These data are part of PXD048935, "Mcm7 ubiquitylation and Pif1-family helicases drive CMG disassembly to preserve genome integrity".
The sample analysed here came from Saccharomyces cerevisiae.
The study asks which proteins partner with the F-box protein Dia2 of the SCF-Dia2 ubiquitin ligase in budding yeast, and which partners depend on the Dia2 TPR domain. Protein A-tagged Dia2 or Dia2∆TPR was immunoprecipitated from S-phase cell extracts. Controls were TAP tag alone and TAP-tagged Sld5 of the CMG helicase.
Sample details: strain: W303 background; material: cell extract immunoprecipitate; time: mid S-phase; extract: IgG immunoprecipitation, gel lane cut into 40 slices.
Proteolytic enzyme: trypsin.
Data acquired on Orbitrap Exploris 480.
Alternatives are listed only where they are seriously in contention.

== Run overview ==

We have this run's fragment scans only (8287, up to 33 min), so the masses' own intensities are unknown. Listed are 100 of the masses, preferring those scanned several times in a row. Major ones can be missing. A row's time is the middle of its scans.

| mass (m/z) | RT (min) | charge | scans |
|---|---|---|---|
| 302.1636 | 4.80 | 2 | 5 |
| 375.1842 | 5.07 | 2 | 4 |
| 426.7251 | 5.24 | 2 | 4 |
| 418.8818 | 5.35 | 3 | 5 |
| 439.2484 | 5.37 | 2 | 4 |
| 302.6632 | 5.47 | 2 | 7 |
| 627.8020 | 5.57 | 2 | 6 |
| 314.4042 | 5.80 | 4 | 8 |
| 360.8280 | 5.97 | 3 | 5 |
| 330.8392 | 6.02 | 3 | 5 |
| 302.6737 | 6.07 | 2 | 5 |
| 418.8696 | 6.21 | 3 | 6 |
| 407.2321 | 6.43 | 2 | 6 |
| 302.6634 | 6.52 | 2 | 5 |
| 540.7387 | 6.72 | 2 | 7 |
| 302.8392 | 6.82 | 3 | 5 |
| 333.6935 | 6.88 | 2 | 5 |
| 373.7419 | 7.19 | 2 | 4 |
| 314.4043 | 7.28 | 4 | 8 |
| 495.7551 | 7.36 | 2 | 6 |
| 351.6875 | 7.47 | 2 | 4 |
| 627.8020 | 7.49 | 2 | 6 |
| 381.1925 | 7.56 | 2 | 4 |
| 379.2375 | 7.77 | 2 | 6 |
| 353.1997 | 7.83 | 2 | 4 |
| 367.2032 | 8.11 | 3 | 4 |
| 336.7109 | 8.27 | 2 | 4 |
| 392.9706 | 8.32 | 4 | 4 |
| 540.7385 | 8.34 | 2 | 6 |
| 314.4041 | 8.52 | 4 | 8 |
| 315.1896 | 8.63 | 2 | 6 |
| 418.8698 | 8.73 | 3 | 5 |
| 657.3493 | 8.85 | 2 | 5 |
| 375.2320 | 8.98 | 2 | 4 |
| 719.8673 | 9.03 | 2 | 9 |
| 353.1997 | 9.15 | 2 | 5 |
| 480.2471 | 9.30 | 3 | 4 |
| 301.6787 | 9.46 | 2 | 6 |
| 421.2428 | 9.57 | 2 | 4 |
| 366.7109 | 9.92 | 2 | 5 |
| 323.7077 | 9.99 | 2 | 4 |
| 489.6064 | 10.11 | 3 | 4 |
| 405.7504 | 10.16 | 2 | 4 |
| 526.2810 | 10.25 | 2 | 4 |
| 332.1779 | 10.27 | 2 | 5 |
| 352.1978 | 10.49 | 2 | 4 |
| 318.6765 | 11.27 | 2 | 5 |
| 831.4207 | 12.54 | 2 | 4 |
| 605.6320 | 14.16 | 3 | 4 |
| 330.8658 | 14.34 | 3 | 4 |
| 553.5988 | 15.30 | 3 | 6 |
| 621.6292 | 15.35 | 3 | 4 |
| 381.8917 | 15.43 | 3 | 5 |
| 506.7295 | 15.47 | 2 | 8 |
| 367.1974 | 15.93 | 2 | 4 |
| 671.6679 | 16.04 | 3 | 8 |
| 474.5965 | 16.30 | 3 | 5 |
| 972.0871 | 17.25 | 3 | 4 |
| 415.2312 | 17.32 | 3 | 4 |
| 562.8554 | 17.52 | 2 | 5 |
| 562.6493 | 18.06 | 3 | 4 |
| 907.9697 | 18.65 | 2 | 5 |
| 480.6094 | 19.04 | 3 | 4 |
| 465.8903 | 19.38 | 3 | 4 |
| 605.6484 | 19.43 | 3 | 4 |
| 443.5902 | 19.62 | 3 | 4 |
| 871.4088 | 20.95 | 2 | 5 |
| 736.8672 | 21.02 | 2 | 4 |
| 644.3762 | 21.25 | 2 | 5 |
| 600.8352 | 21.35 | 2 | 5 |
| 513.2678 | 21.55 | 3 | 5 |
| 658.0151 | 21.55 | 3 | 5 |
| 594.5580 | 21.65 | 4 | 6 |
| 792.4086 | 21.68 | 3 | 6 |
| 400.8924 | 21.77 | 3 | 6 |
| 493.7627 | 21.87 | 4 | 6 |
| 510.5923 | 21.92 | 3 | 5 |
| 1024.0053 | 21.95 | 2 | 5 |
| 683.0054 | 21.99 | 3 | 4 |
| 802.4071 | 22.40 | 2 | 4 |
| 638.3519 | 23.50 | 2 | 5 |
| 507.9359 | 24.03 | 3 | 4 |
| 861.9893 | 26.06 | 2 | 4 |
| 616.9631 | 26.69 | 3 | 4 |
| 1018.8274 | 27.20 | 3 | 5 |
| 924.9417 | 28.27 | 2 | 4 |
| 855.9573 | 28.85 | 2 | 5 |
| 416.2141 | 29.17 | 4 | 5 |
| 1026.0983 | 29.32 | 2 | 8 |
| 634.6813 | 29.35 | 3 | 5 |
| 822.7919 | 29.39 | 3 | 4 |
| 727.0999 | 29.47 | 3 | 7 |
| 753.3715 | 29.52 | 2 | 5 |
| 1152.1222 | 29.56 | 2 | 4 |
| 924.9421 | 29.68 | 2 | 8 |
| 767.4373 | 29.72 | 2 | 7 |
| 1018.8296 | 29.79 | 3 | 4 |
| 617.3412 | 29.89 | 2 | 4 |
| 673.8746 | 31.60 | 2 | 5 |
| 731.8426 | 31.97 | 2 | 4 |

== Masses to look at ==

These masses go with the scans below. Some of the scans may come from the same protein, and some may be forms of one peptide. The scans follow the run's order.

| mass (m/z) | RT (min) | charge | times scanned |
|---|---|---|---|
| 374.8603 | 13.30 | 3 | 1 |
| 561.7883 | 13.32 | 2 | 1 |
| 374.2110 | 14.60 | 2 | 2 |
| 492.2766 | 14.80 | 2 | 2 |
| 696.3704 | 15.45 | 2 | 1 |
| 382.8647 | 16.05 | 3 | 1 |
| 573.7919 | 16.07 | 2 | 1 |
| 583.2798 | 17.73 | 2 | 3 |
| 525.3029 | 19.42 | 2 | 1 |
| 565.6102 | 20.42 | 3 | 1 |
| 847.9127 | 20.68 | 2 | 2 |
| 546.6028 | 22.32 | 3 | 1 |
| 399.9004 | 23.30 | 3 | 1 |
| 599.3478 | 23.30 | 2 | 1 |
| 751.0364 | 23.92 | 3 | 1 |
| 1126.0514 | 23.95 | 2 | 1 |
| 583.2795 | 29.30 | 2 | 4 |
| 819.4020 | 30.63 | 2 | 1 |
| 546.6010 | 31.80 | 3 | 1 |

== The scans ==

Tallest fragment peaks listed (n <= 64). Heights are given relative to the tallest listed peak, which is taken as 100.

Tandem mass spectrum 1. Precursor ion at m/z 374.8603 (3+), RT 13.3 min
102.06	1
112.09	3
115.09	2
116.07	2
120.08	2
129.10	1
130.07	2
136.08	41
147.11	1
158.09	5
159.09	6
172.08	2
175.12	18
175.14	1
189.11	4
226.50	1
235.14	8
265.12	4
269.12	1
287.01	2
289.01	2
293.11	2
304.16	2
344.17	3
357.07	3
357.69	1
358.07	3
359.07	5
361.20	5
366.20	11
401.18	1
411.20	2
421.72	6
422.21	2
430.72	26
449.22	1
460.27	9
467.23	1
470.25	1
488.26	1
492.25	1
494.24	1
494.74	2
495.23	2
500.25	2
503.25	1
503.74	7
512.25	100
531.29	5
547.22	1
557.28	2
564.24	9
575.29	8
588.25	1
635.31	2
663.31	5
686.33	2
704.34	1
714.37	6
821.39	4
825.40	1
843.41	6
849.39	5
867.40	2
Best hit: VYERDVWR
Assignment confidence: 99%
Protein: Protein DIA2 (DIA2, Q08496)
Assignments:
  102.06 E immonium
  112.09 R-NH3 immonium
  136.08 Y immonium
  158.09 y1-NH3+
  159.09 W immonium
  175.12 y1+
  235.14 a2+
  265.12 int(YE-CO)
  293.11 int(YE)
  344.17 y2-NH3+
  357.69 y5-NH3++
  361.20 y2+
  366.20 y5++
  401.18 int(ERD)
  421.72 y6-H2O++
  422.21 y6-NH3++
  430.72 y6++
  460.27 y3+
  500.25 int(ERDV)
  503.25 y7-H2O++
  503.74 y7-NH3++
  512.25 y7++
  557.28 y4-H2O+
  564.24 int(YERD)
  575.29 y4+
  635.31 a5+
  663.31 b5+
  714.37 y5-NH3+
  843.41 y6-NH3+

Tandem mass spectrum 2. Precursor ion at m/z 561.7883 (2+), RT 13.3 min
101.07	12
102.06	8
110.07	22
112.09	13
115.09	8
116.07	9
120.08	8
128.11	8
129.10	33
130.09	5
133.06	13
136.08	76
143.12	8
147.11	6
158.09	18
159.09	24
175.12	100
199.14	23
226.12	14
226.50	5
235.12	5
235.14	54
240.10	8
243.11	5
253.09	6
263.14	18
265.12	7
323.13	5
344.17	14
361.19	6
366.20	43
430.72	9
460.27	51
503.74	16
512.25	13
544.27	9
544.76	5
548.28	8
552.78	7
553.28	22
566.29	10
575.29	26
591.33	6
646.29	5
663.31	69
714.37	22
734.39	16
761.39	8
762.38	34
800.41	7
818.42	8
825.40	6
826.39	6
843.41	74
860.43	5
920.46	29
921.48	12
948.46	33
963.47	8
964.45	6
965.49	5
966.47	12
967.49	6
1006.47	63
The same neutral mass as scan 1, in a different charge state and at about the same time. The peaks in common include that scan's b5+, y1+, y3+, y4+, y5++, y6++ and y7++.
Best hit: VYERDVWR
Assignment confidence: 99%
Protein: Protein DIA2 (DIA2, Q08496)
Assignments:
  102.06 E immonium
  112.09 R-NH3 immonium
  136.08 Y immonium
  158.09 y1-NH3+
  159.09 W immonium
  175.12 y1+
  235.14 a2+
  263.14 b2+
  344.17 y2-NH3+
  366.20 y5++
  430.72 y6++
  460.27 y3+
  503.74 y7-NH3++
  512.25 y7++
  548.28 b4+
  552.78 precursor-H2O++
  553.28 precursor-NH3++
  575.29 y4+
  663.31 b5+
  714.37 y5-NH3+
  734.39 a6+
  762.38 b6+
  843.41 y6-NH3+
  860.43 y6+
  920.46 a7+
  948.46 b7+
  1006.47 y7-NH3+

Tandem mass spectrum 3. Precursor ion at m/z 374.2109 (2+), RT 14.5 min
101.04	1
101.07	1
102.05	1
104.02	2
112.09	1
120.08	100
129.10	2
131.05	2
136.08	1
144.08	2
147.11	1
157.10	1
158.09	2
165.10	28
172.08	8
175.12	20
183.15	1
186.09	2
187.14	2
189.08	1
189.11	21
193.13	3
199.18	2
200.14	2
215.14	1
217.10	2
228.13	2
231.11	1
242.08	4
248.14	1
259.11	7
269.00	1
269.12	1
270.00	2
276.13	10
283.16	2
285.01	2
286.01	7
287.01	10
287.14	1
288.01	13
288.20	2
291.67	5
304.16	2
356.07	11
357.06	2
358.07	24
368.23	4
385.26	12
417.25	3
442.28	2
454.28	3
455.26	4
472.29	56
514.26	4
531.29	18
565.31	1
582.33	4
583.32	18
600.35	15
Best hit: AFGSIPR
Assignment confidence: 40%
Protein: Pheromone-regulated membrane protein 10 (PRM10, P42946), if the peptide is right
Assignments:
  112.09 R-NH3 immonium
  120.08 F immonium
  158.09 y1-NH3+
  175.12 y1+
  228.13 y4-NH3++
  248.14 a3+
  276.13 b3+
  368.23 y3-NH3+
  385.26 y3+
  454.28 y4-H2O+
  455.26 y4-NH3+
  472.29 y4+

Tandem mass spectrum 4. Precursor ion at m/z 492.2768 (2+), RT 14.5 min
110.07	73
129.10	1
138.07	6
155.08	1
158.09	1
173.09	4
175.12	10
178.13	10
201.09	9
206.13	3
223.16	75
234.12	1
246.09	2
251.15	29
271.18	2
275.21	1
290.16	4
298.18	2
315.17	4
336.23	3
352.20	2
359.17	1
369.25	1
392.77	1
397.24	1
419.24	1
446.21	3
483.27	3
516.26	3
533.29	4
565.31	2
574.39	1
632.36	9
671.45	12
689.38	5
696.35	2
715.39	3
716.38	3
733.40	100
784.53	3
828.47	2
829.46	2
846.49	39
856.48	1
Best hit: HITVNMIR
Assignment confidence: 99%
Protein: Protein DIA2 (DIA2, Q08496)
Assignments:
  110.07 H immonium
  158.09 y1-NH3+
  175.12 y1+
  223.16 a2+
  246.09 int(NM)
  251.15 b2+
  271.18 y2-NH3+
  315.17 int(TVN)
  352.20 b3+
  359.17 int(NMI)
  419.24 y3+
  446.21 int(TVNM)
  483.27 precursor-H2O++
  516.26 y4-NH3+
  533.29 y4+
  565.31 b5+
  632.36 y5+
  696.35 b6+
  715.39 y6-H2O+
  733.40 y6+
  828.47 y7-H2O+
  829.46 y7-NH3+
  846.49 y7+

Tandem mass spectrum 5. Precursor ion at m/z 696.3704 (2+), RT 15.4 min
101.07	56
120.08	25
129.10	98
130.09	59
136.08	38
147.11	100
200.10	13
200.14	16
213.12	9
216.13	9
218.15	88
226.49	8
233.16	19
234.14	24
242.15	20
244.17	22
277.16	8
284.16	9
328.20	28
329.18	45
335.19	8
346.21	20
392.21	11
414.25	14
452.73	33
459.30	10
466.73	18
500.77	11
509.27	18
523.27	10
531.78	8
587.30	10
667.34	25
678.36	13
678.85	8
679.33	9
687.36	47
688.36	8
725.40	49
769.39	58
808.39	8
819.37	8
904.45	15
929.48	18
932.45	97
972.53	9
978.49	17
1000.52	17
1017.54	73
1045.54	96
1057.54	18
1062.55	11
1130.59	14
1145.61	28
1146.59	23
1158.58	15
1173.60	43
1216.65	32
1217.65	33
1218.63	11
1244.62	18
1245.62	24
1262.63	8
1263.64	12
Best hit: SGLRPVDFGAGTSK
Assignment confidence: 99%
Protein: Regulatory protein SWI6 (SWI6, P09959)
Assignments:
  120.08 F immonium
  129.10 y1-H2O+
  130.09 y1-NH3+
  147.11 y1+
  216.13 y2-H2O+
  234.14 y2+
  335.19 y3+
  392.21 y4+
  414.25 b4+
  500.77 b10++
  667.34 y7+
  687.36 precursor-H2O++
  725.40 b7+
  929.48 b9+
  972.53 a10+
  978.49 y10+
  1000.52 b10+
  1057.54 b11+
  1130.59 a12+
  1158.58 b12+
  1245.62 b13+

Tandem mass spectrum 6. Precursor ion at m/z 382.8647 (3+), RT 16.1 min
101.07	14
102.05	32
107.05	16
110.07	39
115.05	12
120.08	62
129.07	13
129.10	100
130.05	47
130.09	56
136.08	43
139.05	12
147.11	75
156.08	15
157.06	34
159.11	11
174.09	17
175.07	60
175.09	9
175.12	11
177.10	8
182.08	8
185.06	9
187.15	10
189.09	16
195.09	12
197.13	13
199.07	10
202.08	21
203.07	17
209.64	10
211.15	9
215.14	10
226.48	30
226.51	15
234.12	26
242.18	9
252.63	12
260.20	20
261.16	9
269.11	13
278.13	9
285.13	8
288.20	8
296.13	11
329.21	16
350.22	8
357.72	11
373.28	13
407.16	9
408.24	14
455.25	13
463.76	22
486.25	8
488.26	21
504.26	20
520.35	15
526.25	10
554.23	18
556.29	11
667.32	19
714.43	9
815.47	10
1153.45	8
Best hit: DSETGHFLLK
Assignment confidence: 99%
Protein: Regulatory protein SWI6 (SWI6, P09959)
Assignments:
  102.05 E immonium
  110.07 H immonium
  120.08 F immonium
  129.10 y1-H2O+
  130.09 y1-NH3+
  147.11 y1+
  175.07 a2+
  185.06 b2-H2O+
  187.15 y3++
  203.07 b2+
  242.18 y2-H2O+
  260.20 y2+
  296.13 int(TGH)
  329.21 y5++
  357.72 y6++
  373.28 y3+
  408.24 y7++
  463.76 y8-H2O++
  520.35 y4+
  714.43 y6+
  815.47 y7+

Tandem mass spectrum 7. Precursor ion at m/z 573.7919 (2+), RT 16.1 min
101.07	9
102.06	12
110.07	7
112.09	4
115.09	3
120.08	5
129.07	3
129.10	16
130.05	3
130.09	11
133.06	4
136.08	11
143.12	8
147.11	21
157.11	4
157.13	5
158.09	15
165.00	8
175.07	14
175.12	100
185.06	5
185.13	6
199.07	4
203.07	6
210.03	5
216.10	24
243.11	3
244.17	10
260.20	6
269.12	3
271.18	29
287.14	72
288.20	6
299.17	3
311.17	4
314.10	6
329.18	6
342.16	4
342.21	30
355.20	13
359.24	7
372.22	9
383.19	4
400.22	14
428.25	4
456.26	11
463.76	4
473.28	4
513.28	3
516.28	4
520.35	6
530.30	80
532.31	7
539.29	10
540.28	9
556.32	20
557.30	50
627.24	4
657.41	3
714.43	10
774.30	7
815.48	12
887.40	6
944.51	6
Same neutral mass as scan 6, in a different charge state and at about the same time. Recurring here: that scan's b2+, y1+, y2+, y4+, y6+ and y7+.
Best hit: DSETGHFLLK
Assignment confidence: 99%
Protein: Regulatory protein SWI6 (SWI6, P09959)
Assignments:
  102.06 E immonium
  110.07 H immonium
  120.08 F immonium
  129.10 y1-H2O+
  130.09 y1-NH3+
  147.11 y1+
  175.07 a2+
  185.06 b2-H2O+
  203.07 b2+
  260.20 y2+
  314.10 b3-H2O+
  463.76 y8-H2O++
  516.28 y9++
  520.35 y4+
  627.24 b6+
  657.41 y5+
  714.43 y6+
  774.30 b7+
  815.48 y7+
  887.40 b8+
  944.51 y8+

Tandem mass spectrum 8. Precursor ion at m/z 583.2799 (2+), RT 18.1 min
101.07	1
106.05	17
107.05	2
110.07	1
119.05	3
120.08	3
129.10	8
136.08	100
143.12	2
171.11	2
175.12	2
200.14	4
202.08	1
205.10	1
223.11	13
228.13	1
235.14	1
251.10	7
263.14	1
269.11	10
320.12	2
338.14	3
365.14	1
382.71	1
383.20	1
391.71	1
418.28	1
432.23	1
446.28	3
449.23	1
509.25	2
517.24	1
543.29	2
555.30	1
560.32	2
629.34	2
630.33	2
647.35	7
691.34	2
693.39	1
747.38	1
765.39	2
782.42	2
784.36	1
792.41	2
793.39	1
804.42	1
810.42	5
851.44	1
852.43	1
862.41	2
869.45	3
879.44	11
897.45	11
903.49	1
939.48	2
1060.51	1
Best hit: KFGINSYSYS
Assignment confidence: 99%
Protein: Protein DIA2 (DIA2, Q08496)
Assignments:
  106.05 y1+
  120.08 F immonium
  136.08 Y immonium
  143.12 int(GI-CO)
  171.11 int(GI)
  200.14 int(IN-CO)
  202.08 int(NS)
  205.10 int(FG)
  228.13 int(IN)
  251.10 y2-H2O+
  269.11 y2+
  338.14 y3-H2O+
  365.14 int(NSY)
  418.28 a4+
  432.23 int(FGIN)
  446.28 b4+
  449.23 b8++
  543.29 b5-NH3+
  560.32 b5+
  629.34 b6-H2O+
  630.33 b6-NH3+
  647.35 b6+
  782.42 a7+
  792.41 b7-H2O+
  793.39 b7-NH3+
  810.42 b7+
  869.45 a8+
  879.44 b8-H2O+
  897.45 b8+
  1060.51 b9+

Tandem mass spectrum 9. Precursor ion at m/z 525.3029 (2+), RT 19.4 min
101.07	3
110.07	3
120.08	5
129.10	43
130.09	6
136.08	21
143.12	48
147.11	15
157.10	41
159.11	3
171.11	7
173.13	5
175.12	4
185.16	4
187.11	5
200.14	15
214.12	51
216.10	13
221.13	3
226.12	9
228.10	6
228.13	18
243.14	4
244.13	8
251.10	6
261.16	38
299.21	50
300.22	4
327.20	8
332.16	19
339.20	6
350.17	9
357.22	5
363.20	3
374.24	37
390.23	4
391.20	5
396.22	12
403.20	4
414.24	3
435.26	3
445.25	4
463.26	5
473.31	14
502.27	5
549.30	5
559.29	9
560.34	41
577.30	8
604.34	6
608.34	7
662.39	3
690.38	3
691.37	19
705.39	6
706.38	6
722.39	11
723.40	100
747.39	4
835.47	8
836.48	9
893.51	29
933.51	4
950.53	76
Best hit: unassigned

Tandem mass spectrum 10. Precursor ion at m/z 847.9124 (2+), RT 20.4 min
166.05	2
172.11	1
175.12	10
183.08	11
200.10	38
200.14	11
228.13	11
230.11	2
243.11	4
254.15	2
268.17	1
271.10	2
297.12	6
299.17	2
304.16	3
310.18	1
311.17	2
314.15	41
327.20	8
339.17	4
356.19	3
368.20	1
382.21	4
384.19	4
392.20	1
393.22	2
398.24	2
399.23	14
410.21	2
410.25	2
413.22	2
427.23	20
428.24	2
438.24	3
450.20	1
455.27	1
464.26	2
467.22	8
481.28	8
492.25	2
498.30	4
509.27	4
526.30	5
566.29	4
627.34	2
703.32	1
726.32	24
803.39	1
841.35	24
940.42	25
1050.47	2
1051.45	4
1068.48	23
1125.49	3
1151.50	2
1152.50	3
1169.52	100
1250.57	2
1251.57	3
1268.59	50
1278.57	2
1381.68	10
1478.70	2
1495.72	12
Best hit: AQNLVTQVDC[+57.0215]VYER
Assignment confidence: 99%
Protein: Protein DIA2 (DIA2, Q08496)
Assignments:
  172.11 a2+
  175.12 y1+
  183.08 b2-NH3+
  200.10 b2+
  200.14 int(NL-CO)
  228.13 int(NL)
  230.11 int(TQ)
  243.11 int(QN)
  297.12 b3-NH3+
  304.16 y2+
  314.15 b3+
  327.20 int(NLV)
  356.19 int(QNL)
  399.23 a4+
  410.21 b4-NH3+
  427.23 b4+
  467.22 y3+
  498.30 a5+
  509.27 b5-NH3+
  526.30 b5+
  566.29 y4+
  627.34 b6+
  726.32 y5+
  803.39 y13-H2O++
  841.35 y6+
  940.42 y7+
  1050.47 y8-H2O+
  1051.45 y8-NH3+
  1068.48 y8+
  1152.50 y9-NH3+
  1169.52 y9+
  1251.57 y10-NH3+
  1268.59 y10+
  1381.68 y11+
  1478.70 y12-NH3+
  1495.72 y12+

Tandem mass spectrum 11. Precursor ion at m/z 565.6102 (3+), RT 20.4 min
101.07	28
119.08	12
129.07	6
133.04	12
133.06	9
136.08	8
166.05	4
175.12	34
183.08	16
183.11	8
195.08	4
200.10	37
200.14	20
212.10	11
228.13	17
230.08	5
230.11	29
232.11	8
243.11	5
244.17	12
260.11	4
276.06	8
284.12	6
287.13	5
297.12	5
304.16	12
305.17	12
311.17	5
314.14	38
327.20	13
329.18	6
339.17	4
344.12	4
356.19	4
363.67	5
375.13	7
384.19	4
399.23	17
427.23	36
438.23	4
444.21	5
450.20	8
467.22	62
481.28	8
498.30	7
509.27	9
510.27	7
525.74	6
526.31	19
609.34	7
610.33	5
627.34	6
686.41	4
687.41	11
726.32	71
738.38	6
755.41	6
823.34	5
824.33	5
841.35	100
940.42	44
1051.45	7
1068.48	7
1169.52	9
Same neutral mass as scan 10, in a different charge state and at about the same time. The peaks in common include scan 10's y1+, y2+, y3+, y5+, y6+, y7+, y8+ and y9+.
Best hit: AQNLVTQVDC[+57.0215]VYER
Assignment confidence: 99%
Protein: Protein DIA2 (DIA2, Q08496)
Assignments:
  101.07 Q immonium
  133.04 C(cam) immonium
  136.08 Y immonium
  175.12 y1+
  183.08 b2-NH3+
  200.10 b2+
  200.14 int(NL-CO)
  212.10 int(TQ-H2O)
  228.13 int(NL)
  230.11 int(TQ)
  232.11 int(C[+57.0215]V-CO)
  243.11 int(QN)
  260.11 int(C[+57.0215]V)
  276.06 int(DC[+57.0215])
  287.13 y2-NH3+
  297.12 b3-NH3+
  304.16 y2+
  311.17 int(VTQ-H2O)
  314.14 b3+
  327.20 int(NLV)
  329.18 int(VTQ)
  356.19 int(QNL)
  363.67 y5++
  375.13 int(VDC[+57.0215])
  399.23 a4+
  427.23 b4+
  444.21 int(TQVD)
  450.20 y3-NH3+
  467.22 y3+
  509.27 b5-NH3+
  525.74 y8-H2O++
  609.34 b6-H2O+
  627.34 b6+
  726.32 y5+
  738.38 b7-NH3+
  755.41 b7+
  823.34 y6-H2O+
  824.33 y6-NH3+
  841.35 y6+
  940.42 y7+
  1051.45 y8-NH3+
  1068.48 y8+
  1169.52 y9+

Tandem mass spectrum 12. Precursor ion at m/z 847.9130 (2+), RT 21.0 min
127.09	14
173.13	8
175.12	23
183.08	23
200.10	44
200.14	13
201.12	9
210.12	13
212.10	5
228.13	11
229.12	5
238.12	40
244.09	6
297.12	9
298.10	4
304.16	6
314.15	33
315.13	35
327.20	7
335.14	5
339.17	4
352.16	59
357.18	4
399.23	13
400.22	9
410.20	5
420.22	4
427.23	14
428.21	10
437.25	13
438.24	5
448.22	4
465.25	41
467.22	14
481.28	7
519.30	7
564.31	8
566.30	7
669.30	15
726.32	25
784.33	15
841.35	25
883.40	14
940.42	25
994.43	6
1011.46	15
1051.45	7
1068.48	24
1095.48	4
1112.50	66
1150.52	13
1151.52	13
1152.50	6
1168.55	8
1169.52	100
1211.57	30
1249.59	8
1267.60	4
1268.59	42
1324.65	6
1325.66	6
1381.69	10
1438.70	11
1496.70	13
Same precursor as scan 10. Recurring here: scan 10's y4+, y5+, y6+, y7+, y8+, y9+, y10+ and y11+.
Best hit: AQNLVTQVDC[+57.0215]VYER
Assignment confidence: 99%
Protein: Protein DIA2 (DIA2, Q08496)
Assignments:
  173.13 int(VT-CO)
  175.12 y1+
  183.08 b2-NH3+
  200.10 b2+
  200.14 int(NL-CO)
  201.12 int(VT)
  228.13 int(NL)
  297.12 b3-NH3+
  304.16 y2+
  314.15 b3+
  327.20 int(NLV)
  399.23 a4+
  410.20 b4-NH3+
  427.23 b4+
  467.22 y3+
  566.30 y4+
  726.32 y5+
  841.35 y6+
  940.42 y7+
  1051.45 y8-NH3+
  1068.48 y8+
  1112.50 b10-NH3+
  1151.52 y9-H2O+
  1152.50 y9-NH3+
  1169.52 y9+
  1211.57 b11-NH3+
  1268.59 y10+
  1381.69 y11+

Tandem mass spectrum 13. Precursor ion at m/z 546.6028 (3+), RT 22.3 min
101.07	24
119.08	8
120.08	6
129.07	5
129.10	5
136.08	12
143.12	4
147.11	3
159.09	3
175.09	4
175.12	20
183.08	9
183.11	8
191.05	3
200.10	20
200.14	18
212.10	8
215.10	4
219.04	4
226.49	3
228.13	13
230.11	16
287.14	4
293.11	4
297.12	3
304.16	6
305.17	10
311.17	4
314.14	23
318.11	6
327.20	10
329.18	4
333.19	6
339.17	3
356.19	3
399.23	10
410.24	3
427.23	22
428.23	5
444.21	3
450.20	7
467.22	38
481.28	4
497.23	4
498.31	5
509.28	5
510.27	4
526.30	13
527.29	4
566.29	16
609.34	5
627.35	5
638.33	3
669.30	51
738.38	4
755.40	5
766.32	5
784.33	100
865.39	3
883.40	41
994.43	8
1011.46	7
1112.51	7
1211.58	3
Compared with scan 11, this peptide measures about 57.02 Da lighter. Shared peaks include scan 11's b2+, b3+, b4+, b6+, b7+, y1+, y2+ and y3+. Shifted by that mass: that scan's y5+ to 669.30, y6+ to 784.33, y7+ to 883.40, y8+ to 1011.46, y9+ to 1112.51.
Best hit: AQNLVTQVDCVYER
Assignment confidence: 99%
Protein: Protein DIA2 (DIA2, Q08496)
Assignments:
  101.07 Q immonium
  136.08 Y immonium
  175.12 y1+
  183.08 b2-NH3+
  191.05 int(DC-CO)
  200.10 b2+
  200.14 int(NL-CO)
  212.10 int(TQ-H2O)
  215.10 int(VD)
  219.04 int(DC)
  228.13 int(NL)
  230.11 int(TQ)
  287.14 y2-NH3+
  293.11 int(YE)
  297.12 b3-NH3+
  304.16 y2+
  314.14 b3+
  318.11 int(VDC)
  327.20 int(NLV)
  356.19 int(QNL)
  399.23 a4+
  427.23 b4+
  444.21 int(TQVD)
  450.20 y3-NH3+
  467.22 y3+
  497.23 y8-H2O++
  498.31 a5+
  509.28 b5-NH3+
  526.30 b5+
  566.29 y4+
  609.34 b6-H2O+
  627.35 b6+
  669.30 y5+
  738.38 b7-NH3+
  755.40 b7+
  766.32 y6-H2O+
  784.33 y6+
  865.39 y7-H2O+
  883.40 y7+
  994.43 y8-NH3+
  1011.46 y8+
  1112.51 y9+
  1211.58 y10+

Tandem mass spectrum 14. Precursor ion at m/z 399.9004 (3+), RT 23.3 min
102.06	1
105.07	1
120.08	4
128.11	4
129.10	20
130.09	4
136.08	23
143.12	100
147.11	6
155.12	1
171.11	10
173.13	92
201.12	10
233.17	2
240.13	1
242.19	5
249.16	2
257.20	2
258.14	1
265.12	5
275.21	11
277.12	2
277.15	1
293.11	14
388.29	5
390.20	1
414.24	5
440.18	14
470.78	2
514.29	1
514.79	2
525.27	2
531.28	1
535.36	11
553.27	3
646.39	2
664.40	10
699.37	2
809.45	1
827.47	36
Best hit: LGSLISAFVYK
Assignment confidence: 90%
Protein: UPF0508 protein YJR030C (YJR030C, P47101) (or a close relative)
Assignments:
  120.08 F immonium
  129.10 y1-H2O+
  130.09 y1-NH3+
  136.08 Y immonium
  143.12 a2+
  147.11 y1+
  171.11 b2+
  173.13 int(SL-CO)
  201.12 int(SL)
  240.13 b3-H2O+
  258.14 b3+
  414.24 y7++
  470.78 y8++
  514.29 y9++
  514.79 y9++ iso1
  809.45 y7-H2O+
  827.47 y7+

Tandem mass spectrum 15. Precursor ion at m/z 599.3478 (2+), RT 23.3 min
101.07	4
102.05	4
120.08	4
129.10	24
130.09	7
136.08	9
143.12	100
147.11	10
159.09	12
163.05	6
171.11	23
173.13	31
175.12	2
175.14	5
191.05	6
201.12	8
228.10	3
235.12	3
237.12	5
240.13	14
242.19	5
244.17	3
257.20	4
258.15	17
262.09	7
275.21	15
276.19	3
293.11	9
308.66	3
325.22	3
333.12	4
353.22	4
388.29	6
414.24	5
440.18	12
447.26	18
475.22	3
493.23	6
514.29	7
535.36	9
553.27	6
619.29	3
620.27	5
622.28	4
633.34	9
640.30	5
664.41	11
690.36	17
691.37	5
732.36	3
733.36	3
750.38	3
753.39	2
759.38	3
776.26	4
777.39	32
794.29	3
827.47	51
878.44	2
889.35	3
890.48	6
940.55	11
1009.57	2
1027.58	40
The same neutral mass as scan 14, in a different charge state and at about the same time. Shared peaks include scan 14's b2+, b3+, y1+, y7+, y7++ and y9++.
Best hit: LGSLISAFVYK
Assignment confidence: 90%
Protein: UPF0508 protein YJR030C (YJR030C, P47101) (or a close relative)
Assignments:
  120.08 F immonium
  129.10 y1-H2O+
  130.09 y1-NH3+
  136.08 Y immonium
  143.12 a2+
  147.11 y1+
  171.11 b2+
  173.13 int(SL-CO)
  201.12 int(SL)
  240.13 b3-H2O+
  258.15 b3+
  353.22 b4-H2O+
  414.24 y7++
  514.29 y9++
  827.47 y7+
  940.55 y8+
  1009.57 y9-H2O+
  1027.58 y9+

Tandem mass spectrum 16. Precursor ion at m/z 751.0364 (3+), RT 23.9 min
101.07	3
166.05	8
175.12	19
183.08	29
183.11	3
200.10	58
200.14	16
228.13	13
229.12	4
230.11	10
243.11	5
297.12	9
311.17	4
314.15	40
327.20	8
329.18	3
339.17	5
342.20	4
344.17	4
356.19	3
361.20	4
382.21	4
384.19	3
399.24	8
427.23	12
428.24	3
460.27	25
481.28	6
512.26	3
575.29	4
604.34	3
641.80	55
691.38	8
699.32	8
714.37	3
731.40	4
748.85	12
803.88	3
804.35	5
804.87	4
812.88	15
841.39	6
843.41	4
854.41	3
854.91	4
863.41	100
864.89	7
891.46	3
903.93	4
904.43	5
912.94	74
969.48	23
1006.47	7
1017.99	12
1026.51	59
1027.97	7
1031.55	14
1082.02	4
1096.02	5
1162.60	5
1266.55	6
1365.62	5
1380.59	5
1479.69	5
Compared with scan 12, the neutral mass is about 556.28 Da heavier. The peaks in common include that scan's b2+, b3+, b4+ and y1+.
Best hit: AQNLVTQVDC[+57.0215]VYERDVWR
Assignment confidence: 99%
Protein: Protein DIA2 (DIA2, Q08496)
Assignments:
  101.07 Q immonium
  175.12 y1+
  183.08 b2-NH3+
  200.10 b2+
  200.14 int(NL-CO)
  228.13 int(NL)
  230.11 int(TQ)
  243.11 int(QN)
  297.12 b3-NH3+
  311.17 int(VTQ-H2O)
  314.15 b3+
  327.20 int(NLV)
  329.18 int(VTQ)
  344.17 y2-NH3+
  356.19 int(QNL)
  361.20 y2+
  399.24 a4+
  427.23 b4+
  460.27 y3+
  512.26 y7++
  575.29 y4+
  641.80 y9++
  699.32 y10++
  714.37 y5-NH3+
  731.40 y5+
  748.85 y11++
  803.88 y12-H2O++
  812.88 y12++
  843.41 y6-NH3+
  863.41 y13++
  903.93 y14-H2O++
  904.43 y14-NH3++
  912.94 y14++
  1006.47 y7-NH3+
  1017.99 y16-NH3++
  1026.51 y16++
  1082.02 y17-NH3++

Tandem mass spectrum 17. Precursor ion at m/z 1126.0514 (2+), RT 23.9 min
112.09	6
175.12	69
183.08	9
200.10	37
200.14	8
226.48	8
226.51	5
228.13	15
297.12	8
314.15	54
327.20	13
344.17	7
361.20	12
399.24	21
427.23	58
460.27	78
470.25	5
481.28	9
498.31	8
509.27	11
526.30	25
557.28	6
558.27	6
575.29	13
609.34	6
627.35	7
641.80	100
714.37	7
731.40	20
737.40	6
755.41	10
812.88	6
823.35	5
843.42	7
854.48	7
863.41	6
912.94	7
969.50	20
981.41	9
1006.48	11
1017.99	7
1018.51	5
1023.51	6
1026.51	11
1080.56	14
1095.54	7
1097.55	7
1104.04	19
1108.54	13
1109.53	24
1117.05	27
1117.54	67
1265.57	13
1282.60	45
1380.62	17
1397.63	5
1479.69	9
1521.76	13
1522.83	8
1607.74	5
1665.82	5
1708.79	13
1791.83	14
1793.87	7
The same neutral mass as scan 16, in a different charge state and at about the same time. The peaks in common include that scan's y3+, y4+, y5+, y9++, y12++, y13++, y14++ and y16++.
Best hit: AQNLVTQVDC[+57.0215]VYERDVWR
Assignment confidence: 99%
Protein: Protein DIA2 (DIA2, Q08496)
Assignments:
  112.09 R-NH3 immonium
  175.12 y1+
  183.08 b2-NH3+
  200.10 b2+
  200.14 int(NL-CO)
  228.13 int(NL)
  297.12 b3-NH3+
  314.15 b3+
  327.20 int(NLV)
  344.17 y2-NH3+
  361.20 y2+
  399.24 a4+
  427.23 b4+
  460.27 y3+
  498.31 a5+
  509.27 b5-NH3+
  526.30 b5+
  557.28 y4-H2O+
  558.27 y4-NH3+
  575.29 y4+
  609.34 b6-H2O+
  627.35 b6+
  641.80 y9++
  714.37 y5-NH3+
  731.40 y5+
  737.40 b7-H2O+
  755.41 b7+
  812.88 y12++
  843.42 y6-NH3+
  854.48 b8+
  863.41 y13++
  912.94 y14++
  969.50 b9+
  1006.48 y7-NH3+
  1017.99 y16-NH3++
  1023.51 y7+
  1026.51 y16++
  1117.05 precursor-H2O++
  1117.54 precursor-NH3++
  1265.57 y9-NH3+
  1282.60 y9+
  1380.62 y10-NH3+
  1397.63 y10+
  1479.69 y11-NH3+
  1607.74 y12-NH3+
  1708.79 y13-NH3+
  1791.83 b15+

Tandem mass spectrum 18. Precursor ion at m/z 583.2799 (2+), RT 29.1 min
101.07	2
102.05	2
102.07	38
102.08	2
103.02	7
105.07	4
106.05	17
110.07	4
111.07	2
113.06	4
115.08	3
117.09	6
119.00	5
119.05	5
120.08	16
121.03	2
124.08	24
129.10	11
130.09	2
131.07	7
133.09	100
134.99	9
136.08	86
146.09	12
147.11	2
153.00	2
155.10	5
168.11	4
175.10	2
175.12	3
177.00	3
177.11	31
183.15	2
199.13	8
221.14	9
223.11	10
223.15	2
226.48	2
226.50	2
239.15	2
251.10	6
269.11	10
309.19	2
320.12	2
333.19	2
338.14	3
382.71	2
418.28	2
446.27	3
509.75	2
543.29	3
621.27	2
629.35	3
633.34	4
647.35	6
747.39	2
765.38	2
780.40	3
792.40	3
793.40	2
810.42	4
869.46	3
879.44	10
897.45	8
Same precursor as scan 8, but 11 min later. Shared peaks include scan 8's b4+, b6+, b7+, b8+, y1+ and y2+.
Best hit: KFGINSYSYS
Assignment confidence: 99%
Protein: Protein DIA2 (DIA2, Q08496)
Assignments:
  106.05 y1+
  120.08 F immonium
  136.08 Y immonium
  251.10 y2-H2O+
  269.11 y2+
  333.19 b3+
  338.14 y3-H2O+
  446.27 b4+
  543.29 b5-NH3+
  629.35 b6-H2O+
  647.35 b6+
  792.40 b7-H2O+
  810.42 b7+
  879.44 b8-H2O+
  897.45 b8+

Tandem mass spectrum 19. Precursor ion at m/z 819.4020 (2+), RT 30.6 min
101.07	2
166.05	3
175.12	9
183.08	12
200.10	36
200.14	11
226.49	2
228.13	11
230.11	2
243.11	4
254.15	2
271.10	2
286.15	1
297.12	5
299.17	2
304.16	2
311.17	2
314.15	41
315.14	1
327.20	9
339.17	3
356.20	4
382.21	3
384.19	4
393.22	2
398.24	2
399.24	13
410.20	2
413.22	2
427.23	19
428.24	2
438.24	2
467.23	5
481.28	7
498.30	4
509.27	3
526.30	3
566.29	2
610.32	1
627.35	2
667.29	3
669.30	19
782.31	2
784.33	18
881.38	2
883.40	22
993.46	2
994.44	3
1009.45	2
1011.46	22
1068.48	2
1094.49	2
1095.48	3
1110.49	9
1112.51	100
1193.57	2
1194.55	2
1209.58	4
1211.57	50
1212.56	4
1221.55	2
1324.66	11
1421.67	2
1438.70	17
Same neutral mass as scan 13, at another charge, but 8 min later. Recurring here: that scan's y3+, y4+, y5+, y6+, y7+, y8+, y9+ and y10+.
Best hit: AQNLVTQVDCVYER
Assignment confidence: 99%
Protein: Protein DIA2 (DIA2, Q08496)
Assignments:
  101.07 Q immonium
  175.12 y1+
  183.08 b2-NH3+
  200.10 b2+
  200.14 int(NL-CO)
  228.13 int(NL)
  230.11 int(TQ)
  243.11 int(QN)
  286.15 a3+
  297.12 b3-NH3+
  304.16 y2+
  314.15 b3+
  327.20 int(NLV)
  356.20 int(QNL)
  399.24 a4+
  427.23 b4+
  467.23 y3+
  498.30 a5+
  509.27 b5-NH3+
  526.30 b5+
  566.29 y4+
  610.32 b6-NH3+
  627.35 b6+
  669.30 y5+
  784.33 y6+
  883.40 y7+
  993.46 y8-H2O+
  994.44 y8-NH3+
  1011.46 y8+
  1094.49 y9-H2O+
  1095.48 y9-NH3+
  1112.51 y9+
  1193.57 y10-H2O+
  1194.55 y10-NH3+
  1211.57 y10+
  1324.66 y11+
  1421.67 y12-NH3+
  1438.70 y12+

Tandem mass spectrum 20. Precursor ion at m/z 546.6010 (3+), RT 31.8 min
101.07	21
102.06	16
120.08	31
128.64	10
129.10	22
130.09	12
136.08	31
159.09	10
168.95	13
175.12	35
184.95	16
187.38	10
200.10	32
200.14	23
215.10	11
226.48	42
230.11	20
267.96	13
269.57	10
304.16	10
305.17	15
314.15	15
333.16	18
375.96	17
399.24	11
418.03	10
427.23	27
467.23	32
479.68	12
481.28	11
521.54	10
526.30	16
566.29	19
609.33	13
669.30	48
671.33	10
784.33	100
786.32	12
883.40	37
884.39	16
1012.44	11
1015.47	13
The same precursor as scan 13, but 9 min later. Shared peaks include that scan's b5+, y1+, y2+, y3+, y4+, y5+, y6+ and y7+.
Best hit: AQNLVTQVDCVYER
Assignment confidence: 99%
Protein: Protein DIA2 (DIA2, Q08496)
Assignments:
  101.07 Q immonium
  102.06 E immonium
  136.08 Y immonium
  175.12 y1+
  200.10 b2+
  215.10 int(VD)
  230.11 int(TQ)
  304.16 y2+
  314.15 b3+
  399.24 a4+
  427.23 b4+
  467.23 y3+
  526.30 b5+
  566.29 y4+
  609.33 b6-H2O+
  669.30 y5+
  784.33 y6+
  883.40 y7+

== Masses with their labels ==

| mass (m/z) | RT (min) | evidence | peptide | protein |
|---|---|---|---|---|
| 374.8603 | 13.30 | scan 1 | VYERDVWR | DIA2 |
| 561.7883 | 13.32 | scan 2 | VYERDVWR | DIA2 |
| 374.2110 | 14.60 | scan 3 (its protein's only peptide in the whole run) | AFGSIPR (only a guess) | PRM10, if the peptide is right (rests on one peptide) |
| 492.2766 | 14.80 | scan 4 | HITVNMIR | DIA2 |
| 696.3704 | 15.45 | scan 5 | SGLRPVDFGAGTSK | SWI6 |
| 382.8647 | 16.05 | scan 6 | DSETGHFLLK | SWI6 |
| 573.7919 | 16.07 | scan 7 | DSETGHFLLK | SWI6 |
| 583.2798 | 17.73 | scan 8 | KFGINSYSYS | DIA2 |
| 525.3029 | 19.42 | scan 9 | not assigned | - |
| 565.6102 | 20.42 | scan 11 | AQNLVTQVDC[+57.0215]VYER | DIA2 |
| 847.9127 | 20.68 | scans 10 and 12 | AQNLVTQVDC[+57.0215]VYER | DIA2 |
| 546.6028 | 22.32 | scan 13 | AQNLVTQVDCVYER | DIA2 |
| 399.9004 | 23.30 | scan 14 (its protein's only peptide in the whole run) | LGSLISAFVYK | YJR030C (or a close relative) (rests on one peptide) |
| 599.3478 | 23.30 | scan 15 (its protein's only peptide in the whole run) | LGSLISAFVYK | YJR030C (or a close relative) (rests on one peptide) |
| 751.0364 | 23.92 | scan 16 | AQNLVTQVDC[+57.0215]VYERDVWR | DIA2 |
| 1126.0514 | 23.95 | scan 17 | AQNLVTQVDC[+57.0215]VYERDVWR | DIA2 |
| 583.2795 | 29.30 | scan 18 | KFGINSYSYS | DIA2 |
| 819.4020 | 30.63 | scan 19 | AQNLVTQVDCVYER | DIA2 |
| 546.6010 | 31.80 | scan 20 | AQNLVTQVDCVYER | DIA2 |

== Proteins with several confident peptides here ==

- Scans 1, 2, 4, 8, 10, 11, 12, 13, 16, 17, 18, 19 and 20: 5 peptides of Protein DIA2 (DIA2, Q08496). These scans cover residues 697-732 of its 732 residues.
- Scans 5, 6 and 7: 2 peptides of Regulatory protein SWI6 (SWI6, P09959). These scans cover residues 23-32 and 502-515 of its 803 residues.